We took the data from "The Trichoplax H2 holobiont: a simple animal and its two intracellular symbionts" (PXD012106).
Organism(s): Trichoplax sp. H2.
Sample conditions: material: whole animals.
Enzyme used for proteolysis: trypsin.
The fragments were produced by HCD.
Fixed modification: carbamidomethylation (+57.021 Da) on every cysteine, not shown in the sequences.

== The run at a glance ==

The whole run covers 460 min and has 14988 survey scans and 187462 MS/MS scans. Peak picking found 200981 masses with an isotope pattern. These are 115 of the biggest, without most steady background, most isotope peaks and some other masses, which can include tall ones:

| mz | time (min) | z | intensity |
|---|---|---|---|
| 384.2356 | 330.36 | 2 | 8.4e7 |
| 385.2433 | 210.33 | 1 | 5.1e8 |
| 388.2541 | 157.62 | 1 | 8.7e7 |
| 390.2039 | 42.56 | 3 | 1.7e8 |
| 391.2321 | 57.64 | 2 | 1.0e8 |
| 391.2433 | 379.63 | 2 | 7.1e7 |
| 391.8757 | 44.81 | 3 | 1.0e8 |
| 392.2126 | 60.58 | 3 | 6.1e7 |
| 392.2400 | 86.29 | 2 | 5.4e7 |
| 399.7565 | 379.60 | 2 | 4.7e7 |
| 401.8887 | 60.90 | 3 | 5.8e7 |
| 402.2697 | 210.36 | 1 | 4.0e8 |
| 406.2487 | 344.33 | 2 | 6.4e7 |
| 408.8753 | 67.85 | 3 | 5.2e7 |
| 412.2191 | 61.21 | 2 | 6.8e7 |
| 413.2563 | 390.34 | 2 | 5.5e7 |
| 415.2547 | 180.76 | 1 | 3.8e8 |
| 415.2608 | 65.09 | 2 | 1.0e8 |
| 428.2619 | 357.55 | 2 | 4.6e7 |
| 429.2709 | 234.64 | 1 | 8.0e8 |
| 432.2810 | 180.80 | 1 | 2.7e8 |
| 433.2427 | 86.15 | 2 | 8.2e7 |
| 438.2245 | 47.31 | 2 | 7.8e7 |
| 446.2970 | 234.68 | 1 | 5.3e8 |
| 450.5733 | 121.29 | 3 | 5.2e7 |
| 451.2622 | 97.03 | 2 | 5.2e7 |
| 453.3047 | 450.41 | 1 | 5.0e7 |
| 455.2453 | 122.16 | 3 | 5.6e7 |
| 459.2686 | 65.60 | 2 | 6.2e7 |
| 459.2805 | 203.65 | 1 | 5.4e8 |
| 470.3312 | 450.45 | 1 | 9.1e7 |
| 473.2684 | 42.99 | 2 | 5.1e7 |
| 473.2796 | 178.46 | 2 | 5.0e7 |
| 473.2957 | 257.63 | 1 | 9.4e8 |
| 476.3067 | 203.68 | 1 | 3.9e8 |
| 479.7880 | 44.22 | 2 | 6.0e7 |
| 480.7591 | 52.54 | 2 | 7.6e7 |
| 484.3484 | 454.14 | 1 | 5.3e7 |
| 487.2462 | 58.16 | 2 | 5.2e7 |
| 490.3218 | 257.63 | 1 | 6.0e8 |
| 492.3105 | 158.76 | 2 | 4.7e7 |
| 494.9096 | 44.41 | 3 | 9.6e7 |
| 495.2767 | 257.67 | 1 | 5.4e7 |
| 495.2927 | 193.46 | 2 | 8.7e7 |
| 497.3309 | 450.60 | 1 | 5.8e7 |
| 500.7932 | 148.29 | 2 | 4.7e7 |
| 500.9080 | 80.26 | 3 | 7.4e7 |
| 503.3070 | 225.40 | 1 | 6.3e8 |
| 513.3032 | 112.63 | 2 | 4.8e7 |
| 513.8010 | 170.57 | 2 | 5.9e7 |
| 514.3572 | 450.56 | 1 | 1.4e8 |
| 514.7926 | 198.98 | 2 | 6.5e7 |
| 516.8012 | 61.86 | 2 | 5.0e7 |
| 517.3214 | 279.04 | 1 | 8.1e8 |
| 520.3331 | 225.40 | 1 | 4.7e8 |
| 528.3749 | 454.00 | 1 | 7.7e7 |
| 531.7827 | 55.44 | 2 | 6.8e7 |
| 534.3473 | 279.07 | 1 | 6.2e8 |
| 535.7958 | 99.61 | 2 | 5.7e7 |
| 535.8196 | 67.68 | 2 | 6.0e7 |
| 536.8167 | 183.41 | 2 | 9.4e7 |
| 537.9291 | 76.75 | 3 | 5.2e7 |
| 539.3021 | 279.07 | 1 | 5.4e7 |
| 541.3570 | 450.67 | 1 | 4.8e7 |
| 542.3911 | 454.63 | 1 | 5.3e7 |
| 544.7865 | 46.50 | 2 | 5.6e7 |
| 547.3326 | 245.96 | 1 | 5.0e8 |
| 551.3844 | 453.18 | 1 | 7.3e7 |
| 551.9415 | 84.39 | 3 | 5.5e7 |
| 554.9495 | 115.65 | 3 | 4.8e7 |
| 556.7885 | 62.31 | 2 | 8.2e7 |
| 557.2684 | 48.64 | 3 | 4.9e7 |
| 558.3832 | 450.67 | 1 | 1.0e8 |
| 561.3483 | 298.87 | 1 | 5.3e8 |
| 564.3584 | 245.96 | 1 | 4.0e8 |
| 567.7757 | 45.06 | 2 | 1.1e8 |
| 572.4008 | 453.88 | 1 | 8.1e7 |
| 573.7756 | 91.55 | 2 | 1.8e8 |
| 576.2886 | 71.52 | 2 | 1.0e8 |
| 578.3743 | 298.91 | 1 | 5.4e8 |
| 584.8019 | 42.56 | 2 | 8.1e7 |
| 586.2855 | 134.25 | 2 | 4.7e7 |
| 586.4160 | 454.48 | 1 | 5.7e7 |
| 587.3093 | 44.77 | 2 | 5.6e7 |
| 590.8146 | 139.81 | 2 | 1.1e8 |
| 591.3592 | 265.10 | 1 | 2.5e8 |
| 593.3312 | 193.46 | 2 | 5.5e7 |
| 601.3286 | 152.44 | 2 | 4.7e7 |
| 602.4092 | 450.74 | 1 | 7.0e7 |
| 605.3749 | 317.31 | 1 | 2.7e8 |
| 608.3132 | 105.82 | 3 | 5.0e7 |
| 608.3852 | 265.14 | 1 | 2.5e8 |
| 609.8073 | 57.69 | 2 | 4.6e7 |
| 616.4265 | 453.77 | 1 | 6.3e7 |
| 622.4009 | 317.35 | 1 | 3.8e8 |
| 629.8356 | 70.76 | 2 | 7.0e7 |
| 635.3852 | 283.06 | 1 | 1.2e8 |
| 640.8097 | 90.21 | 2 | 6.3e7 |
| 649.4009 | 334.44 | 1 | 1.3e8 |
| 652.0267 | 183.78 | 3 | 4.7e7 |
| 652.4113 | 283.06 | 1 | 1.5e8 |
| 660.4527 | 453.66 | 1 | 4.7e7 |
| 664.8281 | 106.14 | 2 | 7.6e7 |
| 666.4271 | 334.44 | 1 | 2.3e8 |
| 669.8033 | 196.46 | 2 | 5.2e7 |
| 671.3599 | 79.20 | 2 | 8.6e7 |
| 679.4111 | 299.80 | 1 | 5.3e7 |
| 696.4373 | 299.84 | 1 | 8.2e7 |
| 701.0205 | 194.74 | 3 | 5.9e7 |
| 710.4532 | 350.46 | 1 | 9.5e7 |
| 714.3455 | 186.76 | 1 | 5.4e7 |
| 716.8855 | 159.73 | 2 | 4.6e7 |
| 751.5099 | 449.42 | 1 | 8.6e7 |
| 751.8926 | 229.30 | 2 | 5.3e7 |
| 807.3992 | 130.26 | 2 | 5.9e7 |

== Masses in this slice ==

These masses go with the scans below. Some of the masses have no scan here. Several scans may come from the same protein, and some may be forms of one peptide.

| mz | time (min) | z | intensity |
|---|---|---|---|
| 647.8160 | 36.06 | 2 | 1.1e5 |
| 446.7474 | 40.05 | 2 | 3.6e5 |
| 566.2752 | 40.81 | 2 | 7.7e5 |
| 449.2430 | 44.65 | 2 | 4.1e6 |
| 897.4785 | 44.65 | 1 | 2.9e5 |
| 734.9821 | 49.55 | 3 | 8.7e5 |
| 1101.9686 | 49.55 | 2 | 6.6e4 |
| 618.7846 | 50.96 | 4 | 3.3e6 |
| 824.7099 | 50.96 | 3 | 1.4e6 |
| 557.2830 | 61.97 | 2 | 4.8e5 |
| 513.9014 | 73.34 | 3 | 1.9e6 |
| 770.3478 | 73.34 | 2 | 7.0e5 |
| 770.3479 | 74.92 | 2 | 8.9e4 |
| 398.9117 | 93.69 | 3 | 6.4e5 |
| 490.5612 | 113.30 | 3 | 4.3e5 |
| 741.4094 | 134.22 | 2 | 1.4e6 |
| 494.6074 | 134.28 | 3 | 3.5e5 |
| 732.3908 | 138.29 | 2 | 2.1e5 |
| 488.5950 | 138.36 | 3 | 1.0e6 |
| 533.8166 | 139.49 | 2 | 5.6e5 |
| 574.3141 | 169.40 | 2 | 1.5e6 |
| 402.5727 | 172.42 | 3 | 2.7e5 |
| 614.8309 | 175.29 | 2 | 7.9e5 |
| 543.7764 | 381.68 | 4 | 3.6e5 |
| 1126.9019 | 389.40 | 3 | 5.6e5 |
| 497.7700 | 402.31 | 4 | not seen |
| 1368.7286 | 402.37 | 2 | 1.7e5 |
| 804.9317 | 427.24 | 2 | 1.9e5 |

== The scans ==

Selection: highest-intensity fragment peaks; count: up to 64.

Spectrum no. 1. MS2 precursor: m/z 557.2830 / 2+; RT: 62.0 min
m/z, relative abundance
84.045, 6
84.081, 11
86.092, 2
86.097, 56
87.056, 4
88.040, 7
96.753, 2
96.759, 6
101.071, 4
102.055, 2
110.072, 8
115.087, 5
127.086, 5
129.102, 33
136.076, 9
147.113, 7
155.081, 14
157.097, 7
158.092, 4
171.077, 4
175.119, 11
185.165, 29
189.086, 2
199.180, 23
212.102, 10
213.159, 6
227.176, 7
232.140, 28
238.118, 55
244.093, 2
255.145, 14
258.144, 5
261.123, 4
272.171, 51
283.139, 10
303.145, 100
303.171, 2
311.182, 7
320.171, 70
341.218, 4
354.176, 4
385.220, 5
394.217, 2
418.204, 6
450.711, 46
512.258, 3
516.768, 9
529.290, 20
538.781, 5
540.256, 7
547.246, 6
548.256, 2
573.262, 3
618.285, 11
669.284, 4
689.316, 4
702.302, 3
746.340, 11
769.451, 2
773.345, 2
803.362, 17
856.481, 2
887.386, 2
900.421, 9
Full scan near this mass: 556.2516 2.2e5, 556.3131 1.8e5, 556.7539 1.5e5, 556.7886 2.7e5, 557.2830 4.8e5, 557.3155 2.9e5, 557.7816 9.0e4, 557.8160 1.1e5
Best match: IINAEGEDPR (high, 99%)
Peak annotations: 84.05 Imm-E-H2O | 86.10 Imm-L/I | 87.06 Imm-N | 88.04 Imm-D | 102.06 Imm-E | 158.09 y1-NH3 | 175.12 y1 | 199.18 a2 | 227.18 b2 | 255.15 y2-NH3 | 272.17 y2 | 341.22 b3 | 573.26 y5 | 702.30 y6 | 773.35 y7 | 887.39 y8

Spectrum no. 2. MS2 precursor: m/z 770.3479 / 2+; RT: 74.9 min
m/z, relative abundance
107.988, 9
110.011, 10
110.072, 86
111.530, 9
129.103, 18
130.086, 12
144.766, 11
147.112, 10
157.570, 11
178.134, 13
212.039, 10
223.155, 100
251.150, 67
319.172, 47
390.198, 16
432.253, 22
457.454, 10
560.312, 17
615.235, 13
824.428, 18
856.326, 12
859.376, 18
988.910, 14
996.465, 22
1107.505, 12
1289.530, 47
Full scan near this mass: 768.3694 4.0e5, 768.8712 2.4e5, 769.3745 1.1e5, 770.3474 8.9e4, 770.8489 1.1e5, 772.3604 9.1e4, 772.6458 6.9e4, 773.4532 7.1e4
Best match: HIDCAYVYQNEK (fairly high, 90%)
Peak annotations: 110.07 Imm-H | 129.10 y1-H2O | 130.09 y1-NH3 | 147.11 y1 | 223.16 a2 | 251.15 b2 | 390.20 y3 | 859.38 b7 | 996.47 y8-H2O | 1289.53 y10

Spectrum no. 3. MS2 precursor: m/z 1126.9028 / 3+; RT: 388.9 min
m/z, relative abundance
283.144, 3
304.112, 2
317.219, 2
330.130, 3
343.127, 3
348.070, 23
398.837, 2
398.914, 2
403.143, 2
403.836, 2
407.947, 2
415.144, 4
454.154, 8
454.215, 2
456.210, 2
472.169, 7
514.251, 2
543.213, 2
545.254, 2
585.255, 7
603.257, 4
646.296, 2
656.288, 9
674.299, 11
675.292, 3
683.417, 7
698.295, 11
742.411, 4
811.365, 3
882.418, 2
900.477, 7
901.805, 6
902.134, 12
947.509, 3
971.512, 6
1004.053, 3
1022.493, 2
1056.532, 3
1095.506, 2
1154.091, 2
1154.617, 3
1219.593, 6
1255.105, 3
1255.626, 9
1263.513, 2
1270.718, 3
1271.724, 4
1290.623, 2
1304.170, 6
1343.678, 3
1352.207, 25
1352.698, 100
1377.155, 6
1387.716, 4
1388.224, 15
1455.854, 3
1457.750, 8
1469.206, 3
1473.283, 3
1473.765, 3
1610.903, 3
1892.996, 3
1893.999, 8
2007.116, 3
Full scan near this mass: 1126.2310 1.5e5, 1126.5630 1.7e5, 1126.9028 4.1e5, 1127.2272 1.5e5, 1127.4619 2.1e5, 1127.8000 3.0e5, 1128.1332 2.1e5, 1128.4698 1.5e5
Best match: ESDTGLAPPAMWDLPADKQ[Deamidated]TLQAEQPLQVAR as its M+1 isotope (very low, 35%); or ESDTGLAPPAMWDLPADKQTLQ[Deamidated]AEQPLQVAR as its M+1 isotope (very low, 30%); or ESDTGLAPPAMWDLPADKQTLQAEQ[Deamidated]PLQVAR as its M+1 isotope (very low, 20%)
Peak annotations (first sequence): 304.11 a3 | 415.14 b4-H2O | 472.17 b5-H2O | 585.26 b6-H2O | 603.26 b6 | 656.29 b7-H2O | 674.30 b7 | 683.42 y6 | 698.30 internal-PPAMWD | 947.51 y17^2+ | 1004.05 y18^2+ | 1154.62 y20^2+ | 1219.59 b23^2+ | 1255.63 y22^2+ | 1304.17 y23^2+ | 1343.68 y24-H2O^2+ | 1352.70 y24^2+ | 1388.22 y25^2+ | 1473.28 y27^2+ | 1610.90 y14 | 1894.00 y17 | 2007.12 y18

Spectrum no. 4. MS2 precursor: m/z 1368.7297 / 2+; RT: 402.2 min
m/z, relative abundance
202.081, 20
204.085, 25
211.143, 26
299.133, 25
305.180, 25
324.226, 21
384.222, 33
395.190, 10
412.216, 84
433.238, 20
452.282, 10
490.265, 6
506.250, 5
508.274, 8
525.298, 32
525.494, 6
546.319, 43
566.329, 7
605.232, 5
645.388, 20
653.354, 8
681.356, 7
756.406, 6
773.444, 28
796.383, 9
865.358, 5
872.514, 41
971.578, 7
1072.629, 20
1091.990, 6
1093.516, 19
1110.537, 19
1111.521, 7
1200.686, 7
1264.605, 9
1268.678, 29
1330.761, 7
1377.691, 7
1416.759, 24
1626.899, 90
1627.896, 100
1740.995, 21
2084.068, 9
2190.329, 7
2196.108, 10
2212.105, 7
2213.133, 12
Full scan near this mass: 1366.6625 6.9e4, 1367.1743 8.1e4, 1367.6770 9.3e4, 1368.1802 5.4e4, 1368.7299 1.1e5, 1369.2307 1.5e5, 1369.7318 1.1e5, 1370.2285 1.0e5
Best match: SNPLIQNDDLPLSEQTVVQVLQSAK (high, 99%)
Peak annotations: 202.08 b2 | 211.14 internal-PL | 299.13 b3 | 305.18 y3 | 324.23 internal-PLI | 384.22 a4 | 395.19 b4-NH3 | 412.22 b4 | 433.24 y4 | 452.28 internal-PLIQ | 508.27 b5-NH3 | 525.30 b5 | 546.32 y5 | 566.33 internal-PLIQN | 645.39 y6 | 653.35 b6 | 681.36 internal-PLIQND | 773.44 y7 | 872.51 y8 | 971.58 y9 | 1072.63 y10 | 1093.52 b10-NH3 | 1110.54 b10 | 1200.69 y11 | 1416.76 y13 | 1626.90 y15 | 1627.90 y15 M+1 | 2084.07 y19

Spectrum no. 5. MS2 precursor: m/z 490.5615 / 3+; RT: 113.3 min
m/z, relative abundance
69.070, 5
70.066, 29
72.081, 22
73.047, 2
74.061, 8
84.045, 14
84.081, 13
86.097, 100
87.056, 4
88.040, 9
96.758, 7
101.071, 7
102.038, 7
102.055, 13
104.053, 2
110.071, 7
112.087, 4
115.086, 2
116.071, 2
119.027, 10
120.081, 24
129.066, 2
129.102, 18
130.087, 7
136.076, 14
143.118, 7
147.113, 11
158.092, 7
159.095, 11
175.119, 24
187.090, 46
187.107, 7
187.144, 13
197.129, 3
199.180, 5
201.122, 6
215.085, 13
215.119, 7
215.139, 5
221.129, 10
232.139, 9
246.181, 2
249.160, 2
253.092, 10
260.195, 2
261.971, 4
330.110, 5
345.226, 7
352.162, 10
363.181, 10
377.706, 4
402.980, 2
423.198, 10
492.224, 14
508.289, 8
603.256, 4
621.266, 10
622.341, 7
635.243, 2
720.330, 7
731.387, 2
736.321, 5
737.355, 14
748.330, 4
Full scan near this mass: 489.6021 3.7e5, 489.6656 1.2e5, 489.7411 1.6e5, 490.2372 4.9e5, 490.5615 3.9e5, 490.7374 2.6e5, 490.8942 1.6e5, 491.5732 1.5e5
Best match: DHVAPTDIEEGMR (high, 99%)
Peak annotations: 70.07 Imm-P | 72.08 Imm-V | 74.06 Imm-T | 84.05 Imm-E-H2O | 86.10 Imm-L/I | 88.04 a1 | 102.06 Imm-E | 104.05 Imm-M | 110.07 Imm-H | 112.09 Imm-R-NH3 | 158.09 y1-NH3 | 175.12 y1 | 253.09 b2 | 352.16 b3 | 363.18 y3 | 423.20 b4 | 492.22 y4 | 603.26 y5-H2O | 621.27 y5 | 736.32 b7

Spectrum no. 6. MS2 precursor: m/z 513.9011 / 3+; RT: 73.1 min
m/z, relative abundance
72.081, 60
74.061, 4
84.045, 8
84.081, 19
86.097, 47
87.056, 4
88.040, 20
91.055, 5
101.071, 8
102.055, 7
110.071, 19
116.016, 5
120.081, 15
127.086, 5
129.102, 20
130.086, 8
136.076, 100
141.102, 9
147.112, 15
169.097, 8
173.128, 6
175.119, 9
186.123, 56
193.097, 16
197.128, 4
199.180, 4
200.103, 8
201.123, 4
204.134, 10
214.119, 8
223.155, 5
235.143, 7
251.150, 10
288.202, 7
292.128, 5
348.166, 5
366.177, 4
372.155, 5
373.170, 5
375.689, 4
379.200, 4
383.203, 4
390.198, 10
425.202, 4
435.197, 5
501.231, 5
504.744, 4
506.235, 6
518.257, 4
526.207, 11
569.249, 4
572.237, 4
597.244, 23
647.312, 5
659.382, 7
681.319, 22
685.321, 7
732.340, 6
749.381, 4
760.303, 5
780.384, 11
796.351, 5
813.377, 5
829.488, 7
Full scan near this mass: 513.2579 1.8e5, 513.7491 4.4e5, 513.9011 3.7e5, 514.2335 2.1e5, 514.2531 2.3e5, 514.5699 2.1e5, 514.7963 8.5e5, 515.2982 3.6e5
The same neutral mass as scan 2, in a different charge state, but 2 min earlier. Shared peaks include scan 2's b2, y1 and y3.
Best match: HIDCAYVYQNEK (high, 99%)
Peak annotations: 72.08 Imm-V | 74.06 y1^2+ | 84.05 Imm-E-H2O | 84.08 Imm-K-NH3 | 86.10 Imm-L/I | 87.06 Imm-N | 88.04 Imm-D | 101.07 Imm-Q | 102.06 Imm-E | 110.07 Imm-H | 129.10 y1-H2O | 130.09 y1-NH3 | 136.08 Imm-Y | 147.11 y1 | 223.16 a2 | 251.15 b2 | 292.13 internal-YQ | 348.17 b3-H2O | 366.18 b3 | 373.17 y3-NH3 | 390.20 y3 | 501.23 y4-NH3 | 518.26 y4 | 526.21 b4 | 569.25 a5 | 597.24 b5 | 681.32 y5 | 760.30 b6 | 780.38 y6
Probable co-eluting peptide: NVQLM[Oxidation]YDK (2+, m/z 513.75): 214.12 b2 | 425.20 y3 | 572.24 y4 | 685.32 y5 | 813.38 y6

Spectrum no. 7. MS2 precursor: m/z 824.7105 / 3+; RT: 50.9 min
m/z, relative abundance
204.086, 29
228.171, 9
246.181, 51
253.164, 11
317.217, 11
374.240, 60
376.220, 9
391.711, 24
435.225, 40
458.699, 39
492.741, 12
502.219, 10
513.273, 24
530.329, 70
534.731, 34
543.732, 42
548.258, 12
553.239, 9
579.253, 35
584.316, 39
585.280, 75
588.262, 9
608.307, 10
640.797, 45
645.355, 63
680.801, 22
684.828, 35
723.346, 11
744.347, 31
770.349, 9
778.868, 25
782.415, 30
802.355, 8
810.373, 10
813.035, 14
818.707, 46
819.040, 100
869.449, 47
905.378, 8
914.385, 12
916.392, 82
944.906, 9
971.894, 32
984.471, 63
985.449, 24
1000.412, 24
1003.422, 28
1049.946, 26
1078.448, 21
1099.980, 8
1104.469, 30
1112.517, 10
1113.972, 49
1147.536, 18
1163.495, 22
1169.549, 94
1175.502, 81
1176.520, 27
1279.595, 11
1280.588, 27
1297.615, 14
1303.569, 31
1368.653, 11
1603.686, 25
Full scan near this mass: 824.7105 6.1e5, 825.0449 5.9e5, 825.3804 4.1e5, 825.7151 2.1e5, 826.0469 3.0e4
Best match: LRNEACGDSTAQGQDSHDGVGAVK (high, 99%)
Peak annotations: 228.17 y2-H2O | 246.18 y2 | 253.16 b2-NH3 | 317.22 y3 | 374.24 y4 | 391.71 y8^2+ | 435.23 y9^2+ | 458.70 b8^2+ | 492.74 y10^2+ | 502.22 b9^2+ | 513.27 b4 | 530.33 y6 | 543.73 b10-H2O^2+ | 548.26 y11-NH3^2+ | 579.25 b11-H2O^2+ | 584.32 b5 | 585.28 y12^2+ | 588.26 b11^2+ | 640.80 y13-NH3^2+ | 645.36 y7 | 680.80 b13^2+ | 684.83 y14^2+ | 744.35 b6 | 770.35 y16-NH3^2+ | 778.87 y16^2+ | 782.42 y8 | 818.71 prec-H2O^3+ | 819.04 prec-NH3^3+ | 869.45 y9 | 905.38 b17-H2O^2+ | 914.39 b17^2+ | 916.39 b8 | 944.91 y19^2+ | 971.89 b18^2+ | 984.47 y10 | 1000.41 b19^2+ | 1003.42 b9 | 1049.95 b20^2+ | 1078.45 b21^2+ | 1104.47 b10 | 1112.52 y11 | 1113.97 b22^2+ | 1163.50 b23^2+ | 1169.55 y12 | 1175.50 b11 | 1279.60 y13-H2O | 1280.59 y13-NH3 | 1297.62 y13 | 1303.57 b12 | 1368.65 y14 | 1603.69 b15

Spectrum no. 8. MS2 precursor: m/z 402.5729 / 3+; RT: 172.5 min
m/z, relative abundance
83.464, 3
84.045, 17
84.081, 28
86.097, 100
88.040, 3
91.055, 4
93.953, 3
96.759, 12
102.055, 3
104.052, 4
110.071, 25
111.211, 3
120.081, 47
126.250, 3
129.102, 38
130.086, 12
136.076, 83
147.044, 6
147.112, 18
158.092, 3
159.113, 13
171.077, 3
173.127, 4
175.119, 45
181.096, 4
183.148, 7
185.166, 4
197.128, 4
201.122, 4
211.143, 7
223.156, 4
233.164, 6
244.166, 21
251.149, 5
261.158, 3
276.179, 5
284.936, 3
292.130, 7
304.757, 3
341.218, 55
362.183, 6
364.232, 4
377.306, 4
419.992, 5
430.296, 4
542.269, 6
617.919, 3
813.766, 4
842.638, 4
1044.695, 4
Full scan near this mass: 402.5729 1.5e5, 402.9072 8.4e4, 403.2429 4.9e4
Best match: YQIHLPLPPK (fairly high, 90%)
Peak annotations: 84.05 Imm-Q-NH3 | 84.08 Imm-K-NH3 | 86.10 Imm-L/I | 110.07 Imm-H | 129.10 y1-H2O | 130.09 y1-NH3 | 136.08 Imm-Y | 147.11 y1 | 183.15 internal-LP-CO | 211.14 internal-LP | 223.16 internal-IH-CO | 244.17 y2 | 251.15 internal-IH | 276.18 y5^2+ | 292.13 b2 | 341.22 y3 | 364.23 internal-IHL | 542.27 b4

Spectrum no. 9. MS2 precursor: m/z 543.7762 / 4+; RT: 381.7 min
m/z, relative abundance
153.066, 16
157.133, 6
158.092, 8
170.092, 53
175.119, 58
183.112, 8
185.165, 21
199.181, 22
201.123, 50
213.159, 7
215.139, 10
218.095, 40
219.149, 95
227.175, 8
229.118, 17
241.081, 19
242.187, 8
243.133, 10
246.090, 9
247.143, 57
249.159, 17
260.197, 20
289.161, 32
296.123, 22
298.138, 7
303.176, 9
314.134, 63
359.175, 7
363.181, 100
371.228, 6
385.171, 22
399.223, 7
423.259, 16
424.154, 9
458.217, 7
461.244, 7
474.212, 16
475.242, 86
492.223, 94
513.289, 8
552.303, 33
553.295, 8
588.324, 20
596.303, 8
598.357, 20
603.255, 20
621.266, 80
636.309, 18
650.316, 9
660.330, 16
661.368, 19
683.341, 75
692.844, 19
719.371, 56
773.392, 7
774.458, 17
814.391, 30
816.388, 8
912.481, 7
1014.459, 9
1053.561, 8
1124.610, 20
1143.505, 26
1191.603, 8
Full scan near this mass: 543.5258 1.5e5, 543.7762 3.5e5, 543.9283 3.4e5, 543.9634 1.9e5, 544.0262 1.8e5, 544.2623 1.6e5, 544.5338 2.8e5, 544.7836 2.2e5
Best match: FVVDLKDHVAPTDIEEGMR as its M+1 isotope (high, 99%)
Peak annotations: 158.09 y1-NH3 | 175.12 y1 | 219.15 a2 | 247.14 b2 | 296.12 internal-PTD-H2O | 314.13 internal-PTD | 363.18 y3 | 385.17 internal-APTD | 461.24 b4 | 474.21 y4-H2O | 492.22 y4 | 603.26 y5-H2O | 621.27 y5 | 719.37 b13^2+ | 1124.61 b10

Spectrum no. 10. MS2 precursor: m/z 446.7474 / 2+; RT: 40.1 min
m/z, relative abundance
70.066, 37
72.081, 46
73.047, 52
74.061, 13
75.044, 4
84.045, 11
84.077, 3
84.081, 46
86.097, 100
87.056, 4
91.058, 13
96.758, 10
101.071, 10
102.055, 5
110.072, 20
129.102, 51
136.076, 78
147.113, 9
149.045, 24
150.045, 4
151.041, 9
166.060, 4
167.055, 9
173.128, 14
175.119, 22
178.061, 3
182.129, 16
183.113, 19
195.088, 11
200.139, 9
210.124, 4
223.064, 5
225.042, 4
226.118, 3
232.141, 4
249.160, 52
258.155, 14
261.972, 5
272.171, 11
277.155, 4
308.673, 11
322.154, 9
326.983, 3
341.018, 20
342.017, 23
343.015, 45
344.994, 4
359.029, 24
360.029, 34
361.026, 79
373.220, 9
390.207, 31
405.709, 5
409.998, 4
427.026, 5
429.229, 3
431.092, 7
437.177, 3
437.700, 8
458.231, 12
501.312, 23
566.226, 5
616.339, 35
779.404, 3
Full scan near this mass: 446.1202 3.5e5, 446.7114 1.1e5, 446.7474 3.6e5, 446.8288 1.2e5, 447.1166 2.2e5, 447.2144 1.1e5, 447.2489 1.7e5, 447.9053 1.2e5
Best match: LYDKTPR (high, 99%)
Peak annotations: 70.07 Imm-P | 74.06 Imm-T | 84.08 Imm-K-NH3 | 86.10 Imm-L/I | 136.08 Imm-Y | 175.12 y1 | 249.16 a2 | 272.17 y2 | 277.16 b2 | 308.67 y5^2+ | 373.22 y3 | 390.21 y6^2+ | 501.31 y4 | 616.34 y5 | 779.40 y6

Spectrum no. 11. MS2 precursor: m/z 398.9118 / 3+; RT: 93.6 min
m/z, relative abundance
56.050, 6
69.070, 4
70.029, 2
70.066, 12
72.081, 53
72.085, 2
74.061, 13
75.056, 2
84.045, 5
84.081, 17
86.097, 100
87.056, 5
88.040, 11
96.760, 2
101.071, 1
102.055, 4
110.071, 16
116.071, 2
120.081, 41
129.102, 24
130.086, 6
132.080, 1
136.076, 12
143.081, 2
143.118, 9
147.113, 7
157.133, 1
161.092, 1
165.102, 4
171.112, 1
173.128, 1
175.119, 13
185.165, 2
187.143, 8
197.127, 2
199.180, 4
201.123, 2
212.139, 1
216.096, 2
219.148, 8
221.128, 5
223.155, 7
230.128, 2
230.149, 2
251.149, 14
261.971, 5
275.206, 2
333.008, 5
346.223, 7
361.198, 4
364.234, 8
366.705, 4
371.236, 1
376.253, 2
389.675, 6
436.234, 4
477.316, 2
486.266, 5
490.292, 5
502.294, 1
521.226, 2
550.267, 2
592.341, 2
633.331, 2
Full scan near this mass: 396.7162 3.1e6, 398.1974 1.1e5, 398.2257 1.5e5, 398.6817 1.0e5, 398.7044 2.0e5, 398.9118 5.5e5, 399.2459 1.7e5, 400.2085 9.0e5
Best match: HLLIDLNTKK (high, 99%)
Peak annotations: 74.06 y1^2+ | 84.08 Imm-K-NH3 | 86.10 Imm-L/I | 87.06 Imm-N | 88.04 Imm-D | 110.07 Imm-H | 129.10 y1-H2O | 130.09 y1-NH3 | 147.11 y1 | 223.16 a2 | 251.15 b2 | 275.21 y2 | 346.22 b3-H2O | 364.23 b3 | 376.25 y3 | 477.32 b4 | 490.29 y4 | 592.34 b5

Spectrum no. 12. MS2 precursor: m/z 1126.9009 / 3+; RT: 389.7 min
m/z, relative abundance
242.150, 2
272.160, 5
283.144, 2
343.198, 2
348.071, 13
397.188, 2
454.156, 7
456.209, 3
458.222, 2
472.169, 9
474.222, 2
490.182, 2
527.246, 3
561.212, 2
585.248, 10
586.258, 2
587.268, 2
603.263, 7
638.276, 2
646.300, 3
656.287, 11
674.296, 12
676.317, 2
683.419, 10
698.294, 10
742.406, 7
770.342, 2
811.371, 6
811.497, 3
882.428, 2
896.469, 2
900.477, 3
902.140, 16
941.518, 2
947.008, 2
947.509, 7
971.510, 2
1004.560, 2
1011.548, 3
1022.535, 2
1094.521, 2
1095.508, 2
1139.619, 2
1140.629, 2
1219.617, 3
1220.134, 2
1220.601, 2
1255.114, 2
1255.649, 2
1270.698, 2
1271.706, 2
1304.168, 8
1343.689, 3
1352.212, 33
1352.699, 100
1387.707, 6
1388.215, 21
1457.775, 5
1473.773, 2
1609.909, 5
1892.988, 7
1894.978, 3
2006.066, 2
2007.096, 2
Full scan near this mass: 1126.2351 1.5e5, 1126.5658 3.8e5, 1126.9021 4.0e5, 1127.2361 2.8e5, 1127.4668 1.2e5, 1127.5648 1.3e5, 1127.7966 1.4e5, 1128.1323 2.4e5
Best match: ESDTGLAPPAMWDLPADKQTLQAEQPLQVAR as its M+2 isotope (fairly high, 90%)
Peak annotations: 242.15 internal-GLA | 272.16 internal-TGL | 343.20 internal-QTL | 397.19 internal-PPAM | 472.17 b5-H2O | 490.18 b5 | 585.25 b6-H2O | 603.26 b6 | 646.30 a7 | 656.29 b7-H2O | 674.30 b7 | 683.42 y6 | 698.29 internal-PPAMWD | 947.01 y17^2+ | 947.51 y17^2+ M+1 | 1011.55 y9 | 1139.62 y10 | 1140.63 y10 M+1 | 1219.62 y21^2+ | 1343.69 y24-NH3^2+ | 1352.21 y24^2+ | 1387.71 y25^2+ | 1388.22 y25^2+ M+1 | 1609.91 y14 | 1892.99 y17 | 2006.07 y18

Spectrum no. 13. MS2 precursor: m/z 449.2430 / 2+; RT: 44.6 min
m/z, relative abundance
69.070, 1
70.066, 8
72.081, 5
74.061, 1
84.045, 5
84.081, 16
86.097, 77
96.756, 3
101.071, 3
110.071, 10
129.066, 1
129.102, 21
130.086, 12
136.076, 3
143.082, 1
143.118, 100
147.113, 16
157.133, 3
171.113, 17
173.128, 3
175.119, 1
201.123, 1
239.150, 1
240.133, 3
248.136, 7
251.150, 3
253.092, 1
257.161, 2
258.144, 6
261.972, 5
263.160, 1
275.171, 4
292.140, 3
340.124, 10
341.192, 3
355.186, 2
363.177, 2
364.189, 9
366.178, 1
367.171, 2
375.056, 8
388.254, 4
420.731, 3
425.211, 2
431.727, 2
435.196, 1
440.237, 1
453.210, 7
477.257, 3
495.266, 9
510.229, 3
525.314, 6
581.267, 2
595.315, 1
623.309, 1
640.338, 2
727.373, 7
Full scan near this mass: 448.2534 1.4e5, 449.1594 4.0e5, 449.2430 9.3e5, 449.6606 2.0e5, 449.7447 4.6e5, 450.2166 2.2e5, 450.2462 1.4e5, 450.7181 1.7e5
Best match: GLSDHIQK (high, 99%)
Peak annotations: 84.05 Imm-Q-NH3 | 84.08 Imm-K-NH3 | 86.10 Imm-L/I | 101.07 Imm-Q | 110.07 Imm-H | 129.10 y1-H2O | 130.09 y1-NH3 | 143.12 a2 | 147.11 y1 | 171.11 b2 | 173.13 internal-LS-CO | 201.12 internal-LS | 240.13 b3-H2O | 251.15 internal-HI | 253.09 internal-DH | 257.16 y2-H2O | 258.14 b3 | 263.16 y4^2+ | 275.17 y2 | 340.12 internal-SDH | 355.19 y6-H2O^2+ | 364.19 y6^2+ | 366.18 internal-DHI | 388.25 y3 | 420.73 y7^2+ | 440.24 prec-H2O^2+ | 453.21 internal-LSDH | 510.23 b5 | 525.31 y4 | 595.32 a6 | 623.31 b6 | 640.34 y5 | 727.37 y6

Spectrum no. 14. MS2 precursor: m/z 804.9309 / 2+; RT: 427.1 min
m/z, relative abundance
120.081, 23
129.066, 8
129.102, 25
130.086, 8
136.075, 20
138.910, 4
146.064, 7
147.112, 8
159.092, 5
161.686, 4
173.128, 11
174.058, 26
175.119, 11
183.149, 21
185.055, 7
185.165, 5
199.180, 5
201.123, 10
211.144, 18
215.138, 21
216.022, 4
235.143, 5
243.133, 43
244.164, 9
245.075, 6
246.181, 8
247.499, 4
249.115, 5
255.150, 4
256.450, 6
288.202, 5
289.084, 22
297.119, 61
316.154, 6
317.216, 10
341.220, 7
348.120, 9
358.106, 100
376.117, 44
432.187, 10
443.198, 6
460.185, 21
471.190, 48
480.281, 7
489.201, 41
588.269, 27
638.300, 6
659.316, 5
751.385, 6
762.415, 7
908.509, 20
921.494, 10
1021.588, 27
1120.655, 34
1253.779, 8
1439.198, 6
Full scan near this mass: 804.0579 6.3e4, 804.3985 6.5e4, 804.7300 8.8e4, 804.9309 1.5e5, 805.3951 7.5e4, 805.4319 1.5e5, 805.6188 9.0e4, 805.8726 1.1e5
Best match: [Acetyl]-MDSIVLDVTLYAVK (high, 99%)
Peak annotations: 129.10 y1-H2O | 130.09 y1-NH3 | 136.08 Imm-Y | 146.06 a1 | 147.11 y1 | 173.13 internal-SI-CO | 174.06 b1 | 201.12 internal-SI | 215.14 internal-TL | 246.18 y2 | 289.08 b2 | 317.22 y3 | 348.12 a3 | 358.11 b3-H2O | 376.12 b3 | 471.19 b4-H2O | 480.28 y4 | 489.20 b4 | 588.27 b5 | 908.51 y8 | 1021.59 y9 | 1120.66 y10

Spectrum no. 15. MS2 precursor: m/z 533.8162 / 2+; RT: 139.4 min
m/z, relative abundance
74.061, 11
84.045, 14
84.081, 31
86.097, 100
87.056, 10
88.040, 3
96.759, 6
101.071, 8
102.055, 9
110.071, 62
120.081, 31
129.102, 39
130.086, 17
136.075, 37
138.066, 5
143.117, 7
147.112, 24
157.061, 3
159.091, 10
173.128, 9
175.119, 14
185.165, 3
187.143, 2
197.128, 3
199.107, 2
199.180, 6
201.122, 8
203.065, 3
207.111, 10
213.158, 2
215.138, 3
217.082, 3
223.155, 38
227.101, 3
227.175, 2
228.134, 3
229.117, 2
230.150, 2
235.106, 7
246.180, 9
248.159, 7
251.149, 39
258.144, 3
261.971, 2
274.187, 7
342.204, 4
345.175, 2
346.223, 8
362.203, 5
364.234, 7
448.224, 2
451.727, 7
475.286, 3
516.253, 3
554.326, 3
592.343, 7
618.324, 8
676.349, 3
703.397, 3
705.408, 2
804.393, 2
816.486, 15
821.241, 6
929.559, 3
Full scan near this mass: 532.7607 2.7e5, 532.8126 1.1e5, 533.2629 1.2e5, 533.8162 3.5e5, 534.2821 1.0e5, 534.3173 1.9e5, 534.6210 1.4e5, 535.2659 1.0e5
Against scan 11, this peptide measures about 128.10 Da lighter. Recurring here: that scan's b2, b3, b5 and y1. Moved by the same mass: scan 11's y3 to 248.16 (y2 here), y4 to 362.20 (y3 here).
Best match: HLLIDLNTK (high, 99%)
Peak annotations: 74.06 Imm-T | 84.08 Imm-K-NH3 | 86.10 Imm-L/I | 87.06 Imm-N | 88.04 Imm-D | 110.07 Imm-H | 129.10 y1-H2O | 130.09 y1-NH3 | 147.11 y1 | 199.18 internal-LL-CO | 201.12 internal-ID-CO | 223.16 a2 | 227.18 internal-LL | 228.13 internal-LN | 229.12 internal-ID | 230.15 y2-H2O | 248.16 y2 | 251.15 b2 | 342.20 internal-LID | 345.18 y3-NH3 | 346.22 b3-H2O | 362.20 y3 | 364.23 b3 | 475.29 y4 | 592.34 b5 | 703.40 y6 | 816.49 y7 | 929.56 y8

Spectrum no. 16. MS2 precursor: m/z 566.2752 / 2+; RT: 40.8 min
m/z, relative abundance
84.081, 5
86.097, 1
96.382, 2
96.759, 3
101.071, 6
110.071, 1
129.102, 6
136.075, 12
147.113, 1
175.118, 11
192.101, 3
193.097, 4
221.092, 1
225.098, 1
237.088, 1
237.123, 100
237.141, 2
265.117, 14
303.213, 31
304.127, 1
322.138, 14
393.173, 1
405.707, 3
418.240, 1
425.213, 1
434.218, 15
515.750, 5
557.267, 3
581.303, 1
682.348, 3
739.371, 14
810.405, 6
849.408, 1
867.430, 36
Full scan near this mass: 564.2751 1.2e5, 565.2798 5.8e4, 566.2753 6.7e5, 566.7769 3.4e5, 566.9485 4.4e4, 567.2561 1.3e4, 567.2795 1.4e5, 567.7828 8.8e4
Best match: TYGAGTYDKR (high, 99%)
Peak annotations: 84.08 Imm-K-NH3 | 136.08 Imm-Y | 175.12 y1 | 193.10 internal-YG-CO | 221.09 internal-YG | 237.12 a2 | 265.12 b2 | 303.21 y2 | 304.13 b3-H2O | 322.14 b3 | 393.17 b4 | 405.71 y7^2+ | 418.24 y3 | 425.21 y8-H2O^2+ | 434.22 y8^2+ | 515.75 y9^2+ | 557.27 prec-H2O^2+ | 581.30 y4 | 682.35 y5 | 739.37 y6 | 810.41 y7 | 867.43 y8

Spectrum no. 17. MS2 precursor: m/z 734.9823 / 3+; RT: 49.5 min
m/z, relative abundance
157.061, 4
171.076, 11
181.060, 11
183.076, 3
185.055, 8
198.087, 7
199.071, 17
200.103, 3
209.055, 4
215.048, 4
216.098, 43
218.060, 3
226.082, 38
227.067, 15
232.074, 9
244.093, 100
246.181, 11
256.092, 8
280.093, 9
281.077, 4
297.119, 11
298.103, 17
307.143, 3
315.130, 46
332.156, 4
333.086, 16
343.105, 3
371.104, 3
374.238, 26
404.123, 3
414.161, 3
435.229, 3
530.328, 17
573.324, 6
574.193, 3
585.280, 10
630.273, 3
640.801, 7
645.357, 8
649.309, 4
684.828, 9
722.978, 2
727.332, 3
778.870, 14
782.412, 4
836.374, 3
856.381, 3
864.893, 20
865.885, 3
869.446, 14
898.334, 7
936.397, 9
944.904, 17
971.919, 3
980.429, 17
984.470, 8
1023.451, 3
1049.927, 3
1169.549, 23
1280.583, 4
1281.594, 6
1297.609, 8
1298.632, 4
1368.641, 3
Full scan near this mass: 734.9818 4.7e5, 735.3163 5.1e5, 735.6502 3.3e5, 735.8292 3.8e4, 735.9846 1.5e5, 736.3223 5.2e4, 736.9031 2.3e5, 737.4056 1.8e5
Compared with scan 7, the neutral mass is about 269.18 Da lighter. Recurring here: that scan's y10, y12, y12^2+, y13, y14, y14^2+, y16^2+ and y19^2+. Shifted by that mass: that scan's b4 to 244.09 (b2 here), b5 to 315.13 (b3 here).
Best match: NEACGDSTAQGQDSHDGVGAVK (high, 99%)
Peak annotations: 200.10 internal-AQ | 216.10 a2 | 218.06 internal-CG | 226.08 b2-H2O | 227.07 b2-NH3 | 232.07 internal-AC | 244.09 b2 | 246.18 y2 | 297.12 b3-H2O | 298.10 b3-NH3 | 315.13 b3 | 333.09 internal-CGD | 374.24 y4 | 404.12 internal-ACGD | 435.23 y9^2+ | 530.33 y6 | 585.28 y12^2+ | 630.27 y19^3+ | 640.80 y13-NH3^2+ | 645.36 y7 | 649.31 y13^2+ | 684.83 y14^2+ | 778.87 y16^2+ | 782.41 y8 | 836.37 y17^2+ | 856.38 y18-NH3^2+ | 864.89 y18^2+ | 869.45 y9 | 936.40 y19-NH3^2+ | 944.90 y19^2+ | 971.92 y20-NH3^2+ | 980.43 y20^2+ | 984.47 y10 | 1169.55 y12 | 1280.58 y13-NH3 | 1297.61 y13 | 1368.64 y14

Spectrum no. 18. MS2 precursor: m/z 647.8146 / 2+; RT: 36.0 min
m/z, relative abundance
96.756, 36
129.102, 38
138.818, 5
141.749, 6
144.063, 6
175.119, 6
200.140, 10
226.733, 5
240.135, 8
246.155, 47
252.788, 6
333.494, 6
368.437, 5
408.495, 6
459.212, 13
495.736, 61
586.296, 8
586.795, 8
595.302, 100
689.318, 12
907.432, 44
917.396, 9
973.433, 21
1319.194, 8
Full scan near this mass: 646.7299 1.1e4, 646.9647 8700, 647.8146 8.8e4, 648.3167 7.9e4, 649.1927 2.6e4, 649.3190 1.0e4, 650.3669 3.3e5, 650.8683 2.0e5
Best match: not identified

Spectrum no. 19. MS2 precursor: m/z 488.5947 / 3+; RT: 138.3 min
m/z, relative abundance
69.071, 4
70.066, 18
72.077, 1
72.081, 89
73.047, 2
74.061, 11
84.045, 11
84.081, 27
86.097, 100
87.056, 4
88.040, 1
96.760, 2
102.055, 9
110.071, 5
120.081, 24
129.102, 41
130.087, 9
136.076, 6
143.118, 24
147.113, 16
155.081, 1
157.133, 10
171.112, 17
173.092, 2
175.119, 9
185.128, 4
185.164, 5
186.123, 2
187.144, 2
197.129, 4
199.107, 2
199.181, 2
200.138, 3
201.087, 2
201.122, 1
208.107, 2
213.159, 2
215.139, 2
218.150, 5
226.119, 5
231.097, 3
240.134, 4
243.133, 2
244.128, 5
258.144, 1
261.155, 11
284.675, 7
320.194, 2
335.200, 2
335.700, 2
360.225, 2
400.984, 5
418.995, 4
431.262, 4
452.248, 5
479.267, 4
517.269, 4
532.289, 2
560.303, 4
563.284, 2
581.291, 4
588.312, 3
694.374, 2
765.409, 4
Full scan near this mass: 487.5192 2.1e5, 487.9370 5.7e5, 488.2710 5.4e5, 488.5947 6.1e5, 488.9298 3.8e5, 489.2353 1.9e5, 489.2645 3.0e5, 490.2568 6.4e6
Best match: VATEKDFLEAVNK (high, 99%)
Peak annotations: 72.08 Imm-V | 74.06 y1^2+ | 84.05 Imm-E-H2O | 84.08 Imm-K-NH3 | 86.10 Imm-L/I | 87.06 Imm-N | 88.04 Imm-D | 102.06 Imm-E | 120.08 Imm-F | 129.10 y1-H2O | 130.09 y1-NH3 | 143.12 a2 | 147.11 y1 | 155.08 internal-AT-H2O | 171.11 b2 | 173.09 internal-AT | 201.09 internal-EA | 215.14 internal-LE-CO | 231.10 internal-TE | 240.13 internal-EK-H2O | 243.13 internal-LE | 244.13 y2-NH3 | 258.14 internal-EK | 261.16 y2 | 360.23 y3 | 431.26 y4 | 517.27 b9^2+ | 532.29 y9^2+ | 560.30 y5
Probable co-eluting peptide: TPGKEAIAIESFAK (3+, m/z 487.94): 199.11 b2 | 218.15 y2 | 452.25 y4 | 581.29 y5 | 694.37 y6 | 765.41 y7

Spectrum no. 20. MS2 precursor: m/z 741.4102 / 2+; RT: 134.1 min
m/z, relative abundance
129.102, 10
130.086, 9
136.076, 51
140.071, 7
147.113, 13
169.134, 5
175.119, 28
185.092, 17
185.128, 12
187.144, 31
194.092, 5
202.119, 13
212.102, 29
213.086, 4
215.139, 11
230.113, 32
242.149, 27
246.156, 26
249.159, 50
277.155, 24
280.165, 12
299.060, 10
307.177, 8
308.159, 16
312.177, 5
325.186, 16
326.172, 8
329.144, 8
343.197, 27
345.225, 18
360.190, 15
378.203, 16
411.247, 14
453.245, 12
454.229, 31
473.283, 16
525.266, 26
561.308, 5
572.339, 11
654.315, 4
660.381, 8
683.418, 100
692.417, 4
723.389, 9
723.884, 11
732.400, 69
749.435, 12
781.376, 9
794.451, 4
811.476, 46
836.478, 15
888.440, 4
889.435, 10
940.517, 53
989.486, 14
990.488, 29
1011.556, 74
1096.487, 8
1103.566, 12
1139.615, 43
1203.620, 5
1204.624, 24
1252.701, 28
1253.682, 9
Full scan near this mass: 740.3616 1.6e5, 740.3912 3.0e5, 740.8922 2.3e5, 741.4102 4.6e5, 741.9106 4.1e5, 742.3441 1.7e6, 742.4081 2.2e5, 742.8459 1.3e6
Best match: QTLQAEQPLQVAR (high, 99%)
Peak annotations: 175.12 y1 | 187.14 internal-TL-CO | 202.12 a2 | 212.10 b2-H2O | 213.09 b2-NH3 | 215.14 internal-TL | 230.11 b2 | 242.15 internal-LQ | 246.16 y2 | 325.19 b3-H2O | 326.17 b3-NH3 | 329.14 internal-QAE | 343.20 b3 | 345.23 y3 | 453.25 b4-H2O | 454.23 b4-NH3 | 473.28 y4 | 525.27 b5-NH3 | 561.31 y10-H2O^2+ | 654.32 b6-NH3 | 683.42 y6 | 732.40 prec-H2O^2+ | 781.38 b7-H2O | 794.45 y7-NH3 | 811.48 y7 | 940.52 y8 | 1011.56 y9 | 1139.62 y10 | 1252.70 y11

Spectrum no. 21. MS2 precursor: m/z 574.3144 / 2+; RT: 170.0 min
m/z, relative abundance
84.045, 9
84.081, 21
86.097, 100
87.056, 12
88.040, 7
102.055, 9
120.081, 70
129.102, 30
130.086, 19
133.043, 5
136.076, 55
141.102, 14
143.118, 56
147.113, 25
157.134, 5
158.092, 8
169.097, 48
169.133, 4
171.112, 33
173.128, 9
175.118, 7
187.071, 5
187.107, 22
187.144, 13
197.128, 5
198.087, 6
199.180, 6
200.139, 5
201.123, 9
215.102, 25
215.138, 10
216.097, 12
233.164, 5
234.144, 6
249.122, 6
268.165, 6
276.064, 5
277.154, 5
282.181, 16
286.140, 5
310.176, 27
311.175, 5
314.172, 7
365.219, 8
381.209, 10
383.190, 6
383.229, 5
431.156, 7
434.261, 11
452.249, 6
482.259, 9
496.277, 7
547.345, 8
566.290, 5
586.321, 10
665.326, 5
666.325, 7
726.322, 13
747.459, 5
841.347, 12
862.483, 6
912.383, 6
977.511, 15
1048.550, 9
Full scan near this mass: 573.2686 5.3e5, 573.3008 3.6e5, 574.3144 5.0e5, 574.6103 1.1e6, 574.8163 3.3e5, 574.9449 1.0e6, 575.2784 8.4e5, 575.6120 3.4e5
Best match: VADDSILSLSK (high, 99%)
Peak annotations: 84.08 Imm-K-NH3 | 86.10 Imm-L/I | 88.04 Imm-D | 129.10 y1-H2O | 130.09 y1-NH3 | 143.12 a2 | 147.11 y1 | 171.11 b2 | 234.14 y2 | 286.14 b3 | 434.26 y4 | 547.35 y5 | 747.46 y7 | 862.48 y8 | 977.51 y9 | 1048.55 y10

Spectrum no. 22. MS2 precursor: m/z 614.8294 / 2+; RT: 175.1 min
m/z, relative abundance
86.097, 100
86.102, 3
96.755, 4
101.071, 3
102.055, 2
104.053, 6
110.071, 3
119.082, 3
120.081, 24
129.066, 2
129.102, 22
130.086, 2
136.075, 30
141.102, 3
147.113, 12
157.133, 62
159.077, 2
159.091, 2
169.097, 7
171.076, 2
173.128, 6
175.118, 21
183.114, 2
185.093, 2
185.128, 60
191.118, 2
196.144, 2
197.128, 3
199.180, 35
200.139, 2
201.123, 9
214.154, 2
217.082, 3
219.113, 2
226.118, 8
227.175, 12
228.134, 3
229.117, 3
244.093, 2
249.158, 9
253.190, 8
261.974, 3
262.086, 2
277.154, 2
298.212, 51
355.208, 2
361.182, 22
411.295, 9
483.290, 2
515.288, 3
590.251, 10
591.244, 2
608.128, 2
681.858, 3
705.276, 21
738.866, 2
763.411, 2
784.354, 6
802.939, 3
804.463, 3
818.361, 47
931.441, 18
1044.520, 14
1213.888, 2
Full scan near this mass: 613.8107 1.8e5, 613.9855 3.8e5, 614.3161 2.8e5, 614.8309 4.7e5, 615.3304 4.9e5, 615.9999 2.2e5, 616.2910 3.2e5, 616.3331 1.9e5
Best match: AILILDNDGER (high, 99%)
Peak annotations: 86.10 Imm-L/I | 102.06 Imm-E | 157.13 a2 | 175.12 y1 | 185.13 b2 | 199.18 internal-IL-CO | 201.12 internal-LD-CO | 227.18 internal-IL | 229.12 internal-LD | 298.21 b3 | 361.18 y3 | 411.30 b4 | 590.25 y5 | 705.28 y6 | 818.36 y7 | 931.44 y8 | 1044.52 y9

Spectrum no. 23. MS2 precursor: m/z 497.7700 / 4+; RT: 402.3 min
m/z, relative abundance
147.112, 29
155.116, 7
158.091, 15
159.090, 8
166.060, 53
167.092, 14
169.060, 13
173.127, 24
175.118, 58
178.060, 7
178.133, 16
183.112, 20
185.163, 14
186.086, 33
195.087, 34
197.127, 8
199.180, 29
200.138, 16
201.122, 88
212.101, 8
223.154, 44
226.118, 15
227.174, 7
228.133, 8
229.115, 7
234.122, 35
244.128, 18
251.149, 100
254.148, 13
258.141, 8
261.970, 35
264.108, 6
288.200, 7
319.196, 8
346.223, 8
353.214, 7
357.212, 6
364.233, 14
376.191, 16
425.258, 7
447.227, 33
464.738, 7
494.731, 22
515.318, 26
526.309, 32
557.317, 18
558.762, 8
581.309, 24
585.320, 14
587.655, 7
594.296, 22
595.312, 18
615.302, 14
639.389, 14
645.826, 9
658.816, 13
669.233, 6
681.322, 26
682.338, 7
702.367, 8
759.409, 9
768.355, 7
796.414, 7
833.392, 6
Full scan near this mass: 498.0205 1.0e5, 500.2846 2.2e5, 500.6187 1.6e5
Best match: no reliable match

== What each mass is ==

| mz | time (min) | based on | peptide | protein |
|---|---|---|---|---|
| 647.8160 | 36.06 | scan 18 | unlabelled | - |
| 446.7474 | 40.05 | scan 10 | LYDKTPR | Coatomer subunit zeta (B3S8Q3) |
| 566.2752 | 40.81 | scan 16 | TYGAGTYDKR | 26S proteasome regulatory subunit 7 (B3S088) |
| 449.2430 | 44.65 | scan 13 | GLSDHIQK | CARD domain-containing protein (B3S613) |
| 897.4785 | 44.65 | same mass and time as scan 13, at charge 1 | GLSDHIQK | CARD domain-containing protein (B3S613) |
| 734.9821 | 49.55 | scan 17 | NEACGDSTAQGQDSHDGVGAVK | CARD domain-containing protein (B3S613) |
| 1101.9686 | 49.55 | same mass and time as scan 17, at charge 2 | NEACGDSTAQGQDSHDGVGAVK | CARD domain-containing protein (B3S613) |
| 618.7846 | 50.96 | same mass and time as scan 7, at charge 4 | LRNEACGDSTAQGQDSHDGVGAVK | CARD domain-containing protein (B3S613) |
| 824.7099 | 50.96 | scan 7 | LRNEACGDSTAQGQDSHDGVGAVK | CARD domain-containing protein (B3S613) |
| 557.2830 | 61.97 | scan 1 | IINAEGEDPR | 26S proteasome regulatory subunit 7 (B3S088) |
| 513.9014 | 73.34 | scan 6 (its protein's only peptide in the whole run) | HIDCAYVYQNEK | NADP-dependent oxidoreductase domain-containing protein (B3S511) (rests on one peptide) |
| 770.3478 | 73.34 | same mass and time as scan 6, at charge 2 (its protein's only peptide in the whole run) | HIDCAYVYQNEK | NADP-dependent oxidoreductase domain-containing protein (B3S511) (rests on one peptide) |
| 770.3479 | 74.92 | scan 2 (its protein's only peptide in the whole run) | HIDCAYVYQNEK | NADP-dependent oxidoreductase domain-containing protein (B3S511) (rests on one peptide) |
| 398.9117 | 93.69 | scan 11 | HLLIDLNTKK | CARD domain-containing protein (B3S613) |
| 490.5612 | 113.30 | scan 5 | DHVAPTDIEEGMR | 26S proteasome regulatory subunit 7 (B3S088) |
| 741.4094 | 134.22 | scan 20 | QTLQAEQPLQVAR | 26S proteasome regulatory subunit 7 (B3S088) |
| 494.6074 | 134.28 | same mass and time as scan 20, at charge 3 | QTLQAEQPLQVAR | 26S proteasome regulatory subunit 7 (B3S088) |
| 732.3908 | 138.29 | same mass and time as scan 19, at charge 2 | VATEKDFLEAVNK | 26S proteasome regulatory subunit 7 (B3S088) |
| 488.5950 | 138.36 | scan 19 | VATEKDFLEAVNK | 26S proteasome regulatory subunit 7 (B3S088) |
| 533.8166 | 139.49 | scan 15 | HLLIDLNTK | CARD domain-containing protein (B3S613) |
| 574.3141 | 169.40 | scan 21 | VADDSILSLSK | 26S proteasome regulatory subunit 7 (B3S088) |
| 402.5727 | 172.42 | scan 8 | YQIHLPLPPK | 26S proteasome regulatory subunit 7 (B3S088) |
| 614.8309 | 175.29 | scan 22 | AILILDNDGER | Coatomer subunit zeta (B3S8Q3) |
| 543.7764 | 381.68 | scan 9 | FVVDLKDHVAPTDIEEGMR as its M+1 isotope | 26S proteasome regulatory subunit 7 (B3S088) |
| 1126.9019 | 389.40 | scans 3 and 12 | ESDTGLAPPAMWDLPADKQTLQAEQPLQVAR as its M+2 isotope | 26S proteasome regulatory subunit 7 (B3S088) |
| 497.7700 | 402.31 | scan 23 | unlabelled | - |
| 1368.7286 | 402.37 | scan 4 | SNPLIQNDDLPLSEQTVVQVLQSAK | Coatomer subunit zeta (B3S8Q3) |
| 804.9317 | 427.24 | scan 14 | [Acetyl]-MDSIVLDVTLYAVK | Coatomer subunit zeta (B3S8Q3) |

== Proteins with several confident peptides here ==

- Scans 1, 3, 5, 8, 9, 12, 16, 19, 20 and 21: 9 peptides of 26S proteasome regulatory subunit 7 (TRIADDRAFT_37893, B3S088, Trichoplax adhaerens). These scans cover residues 36-45, 48-58, 68-98, 102-111, 122-140, 148-157 and 404-416 of its 434 residues.
- Scans 4, 10, 14 and 22: 4 peptides of Coatomer subunit zeta (TRIADDRAFT_63405, B3S8Q3, Trichoplax adhaerens). These scans cover residues 1-25, 48-54 and 150-174 of its 183 residues.
- Scans 7, 11, 13, 15 and 17: 5 peptides of CARD domain-containing protein (TRIADDRAFT_59574, B3S613, Trichoplax adhaerens). These scans cover residues 2-9, 26-35 and 92-115 of its 122 residues.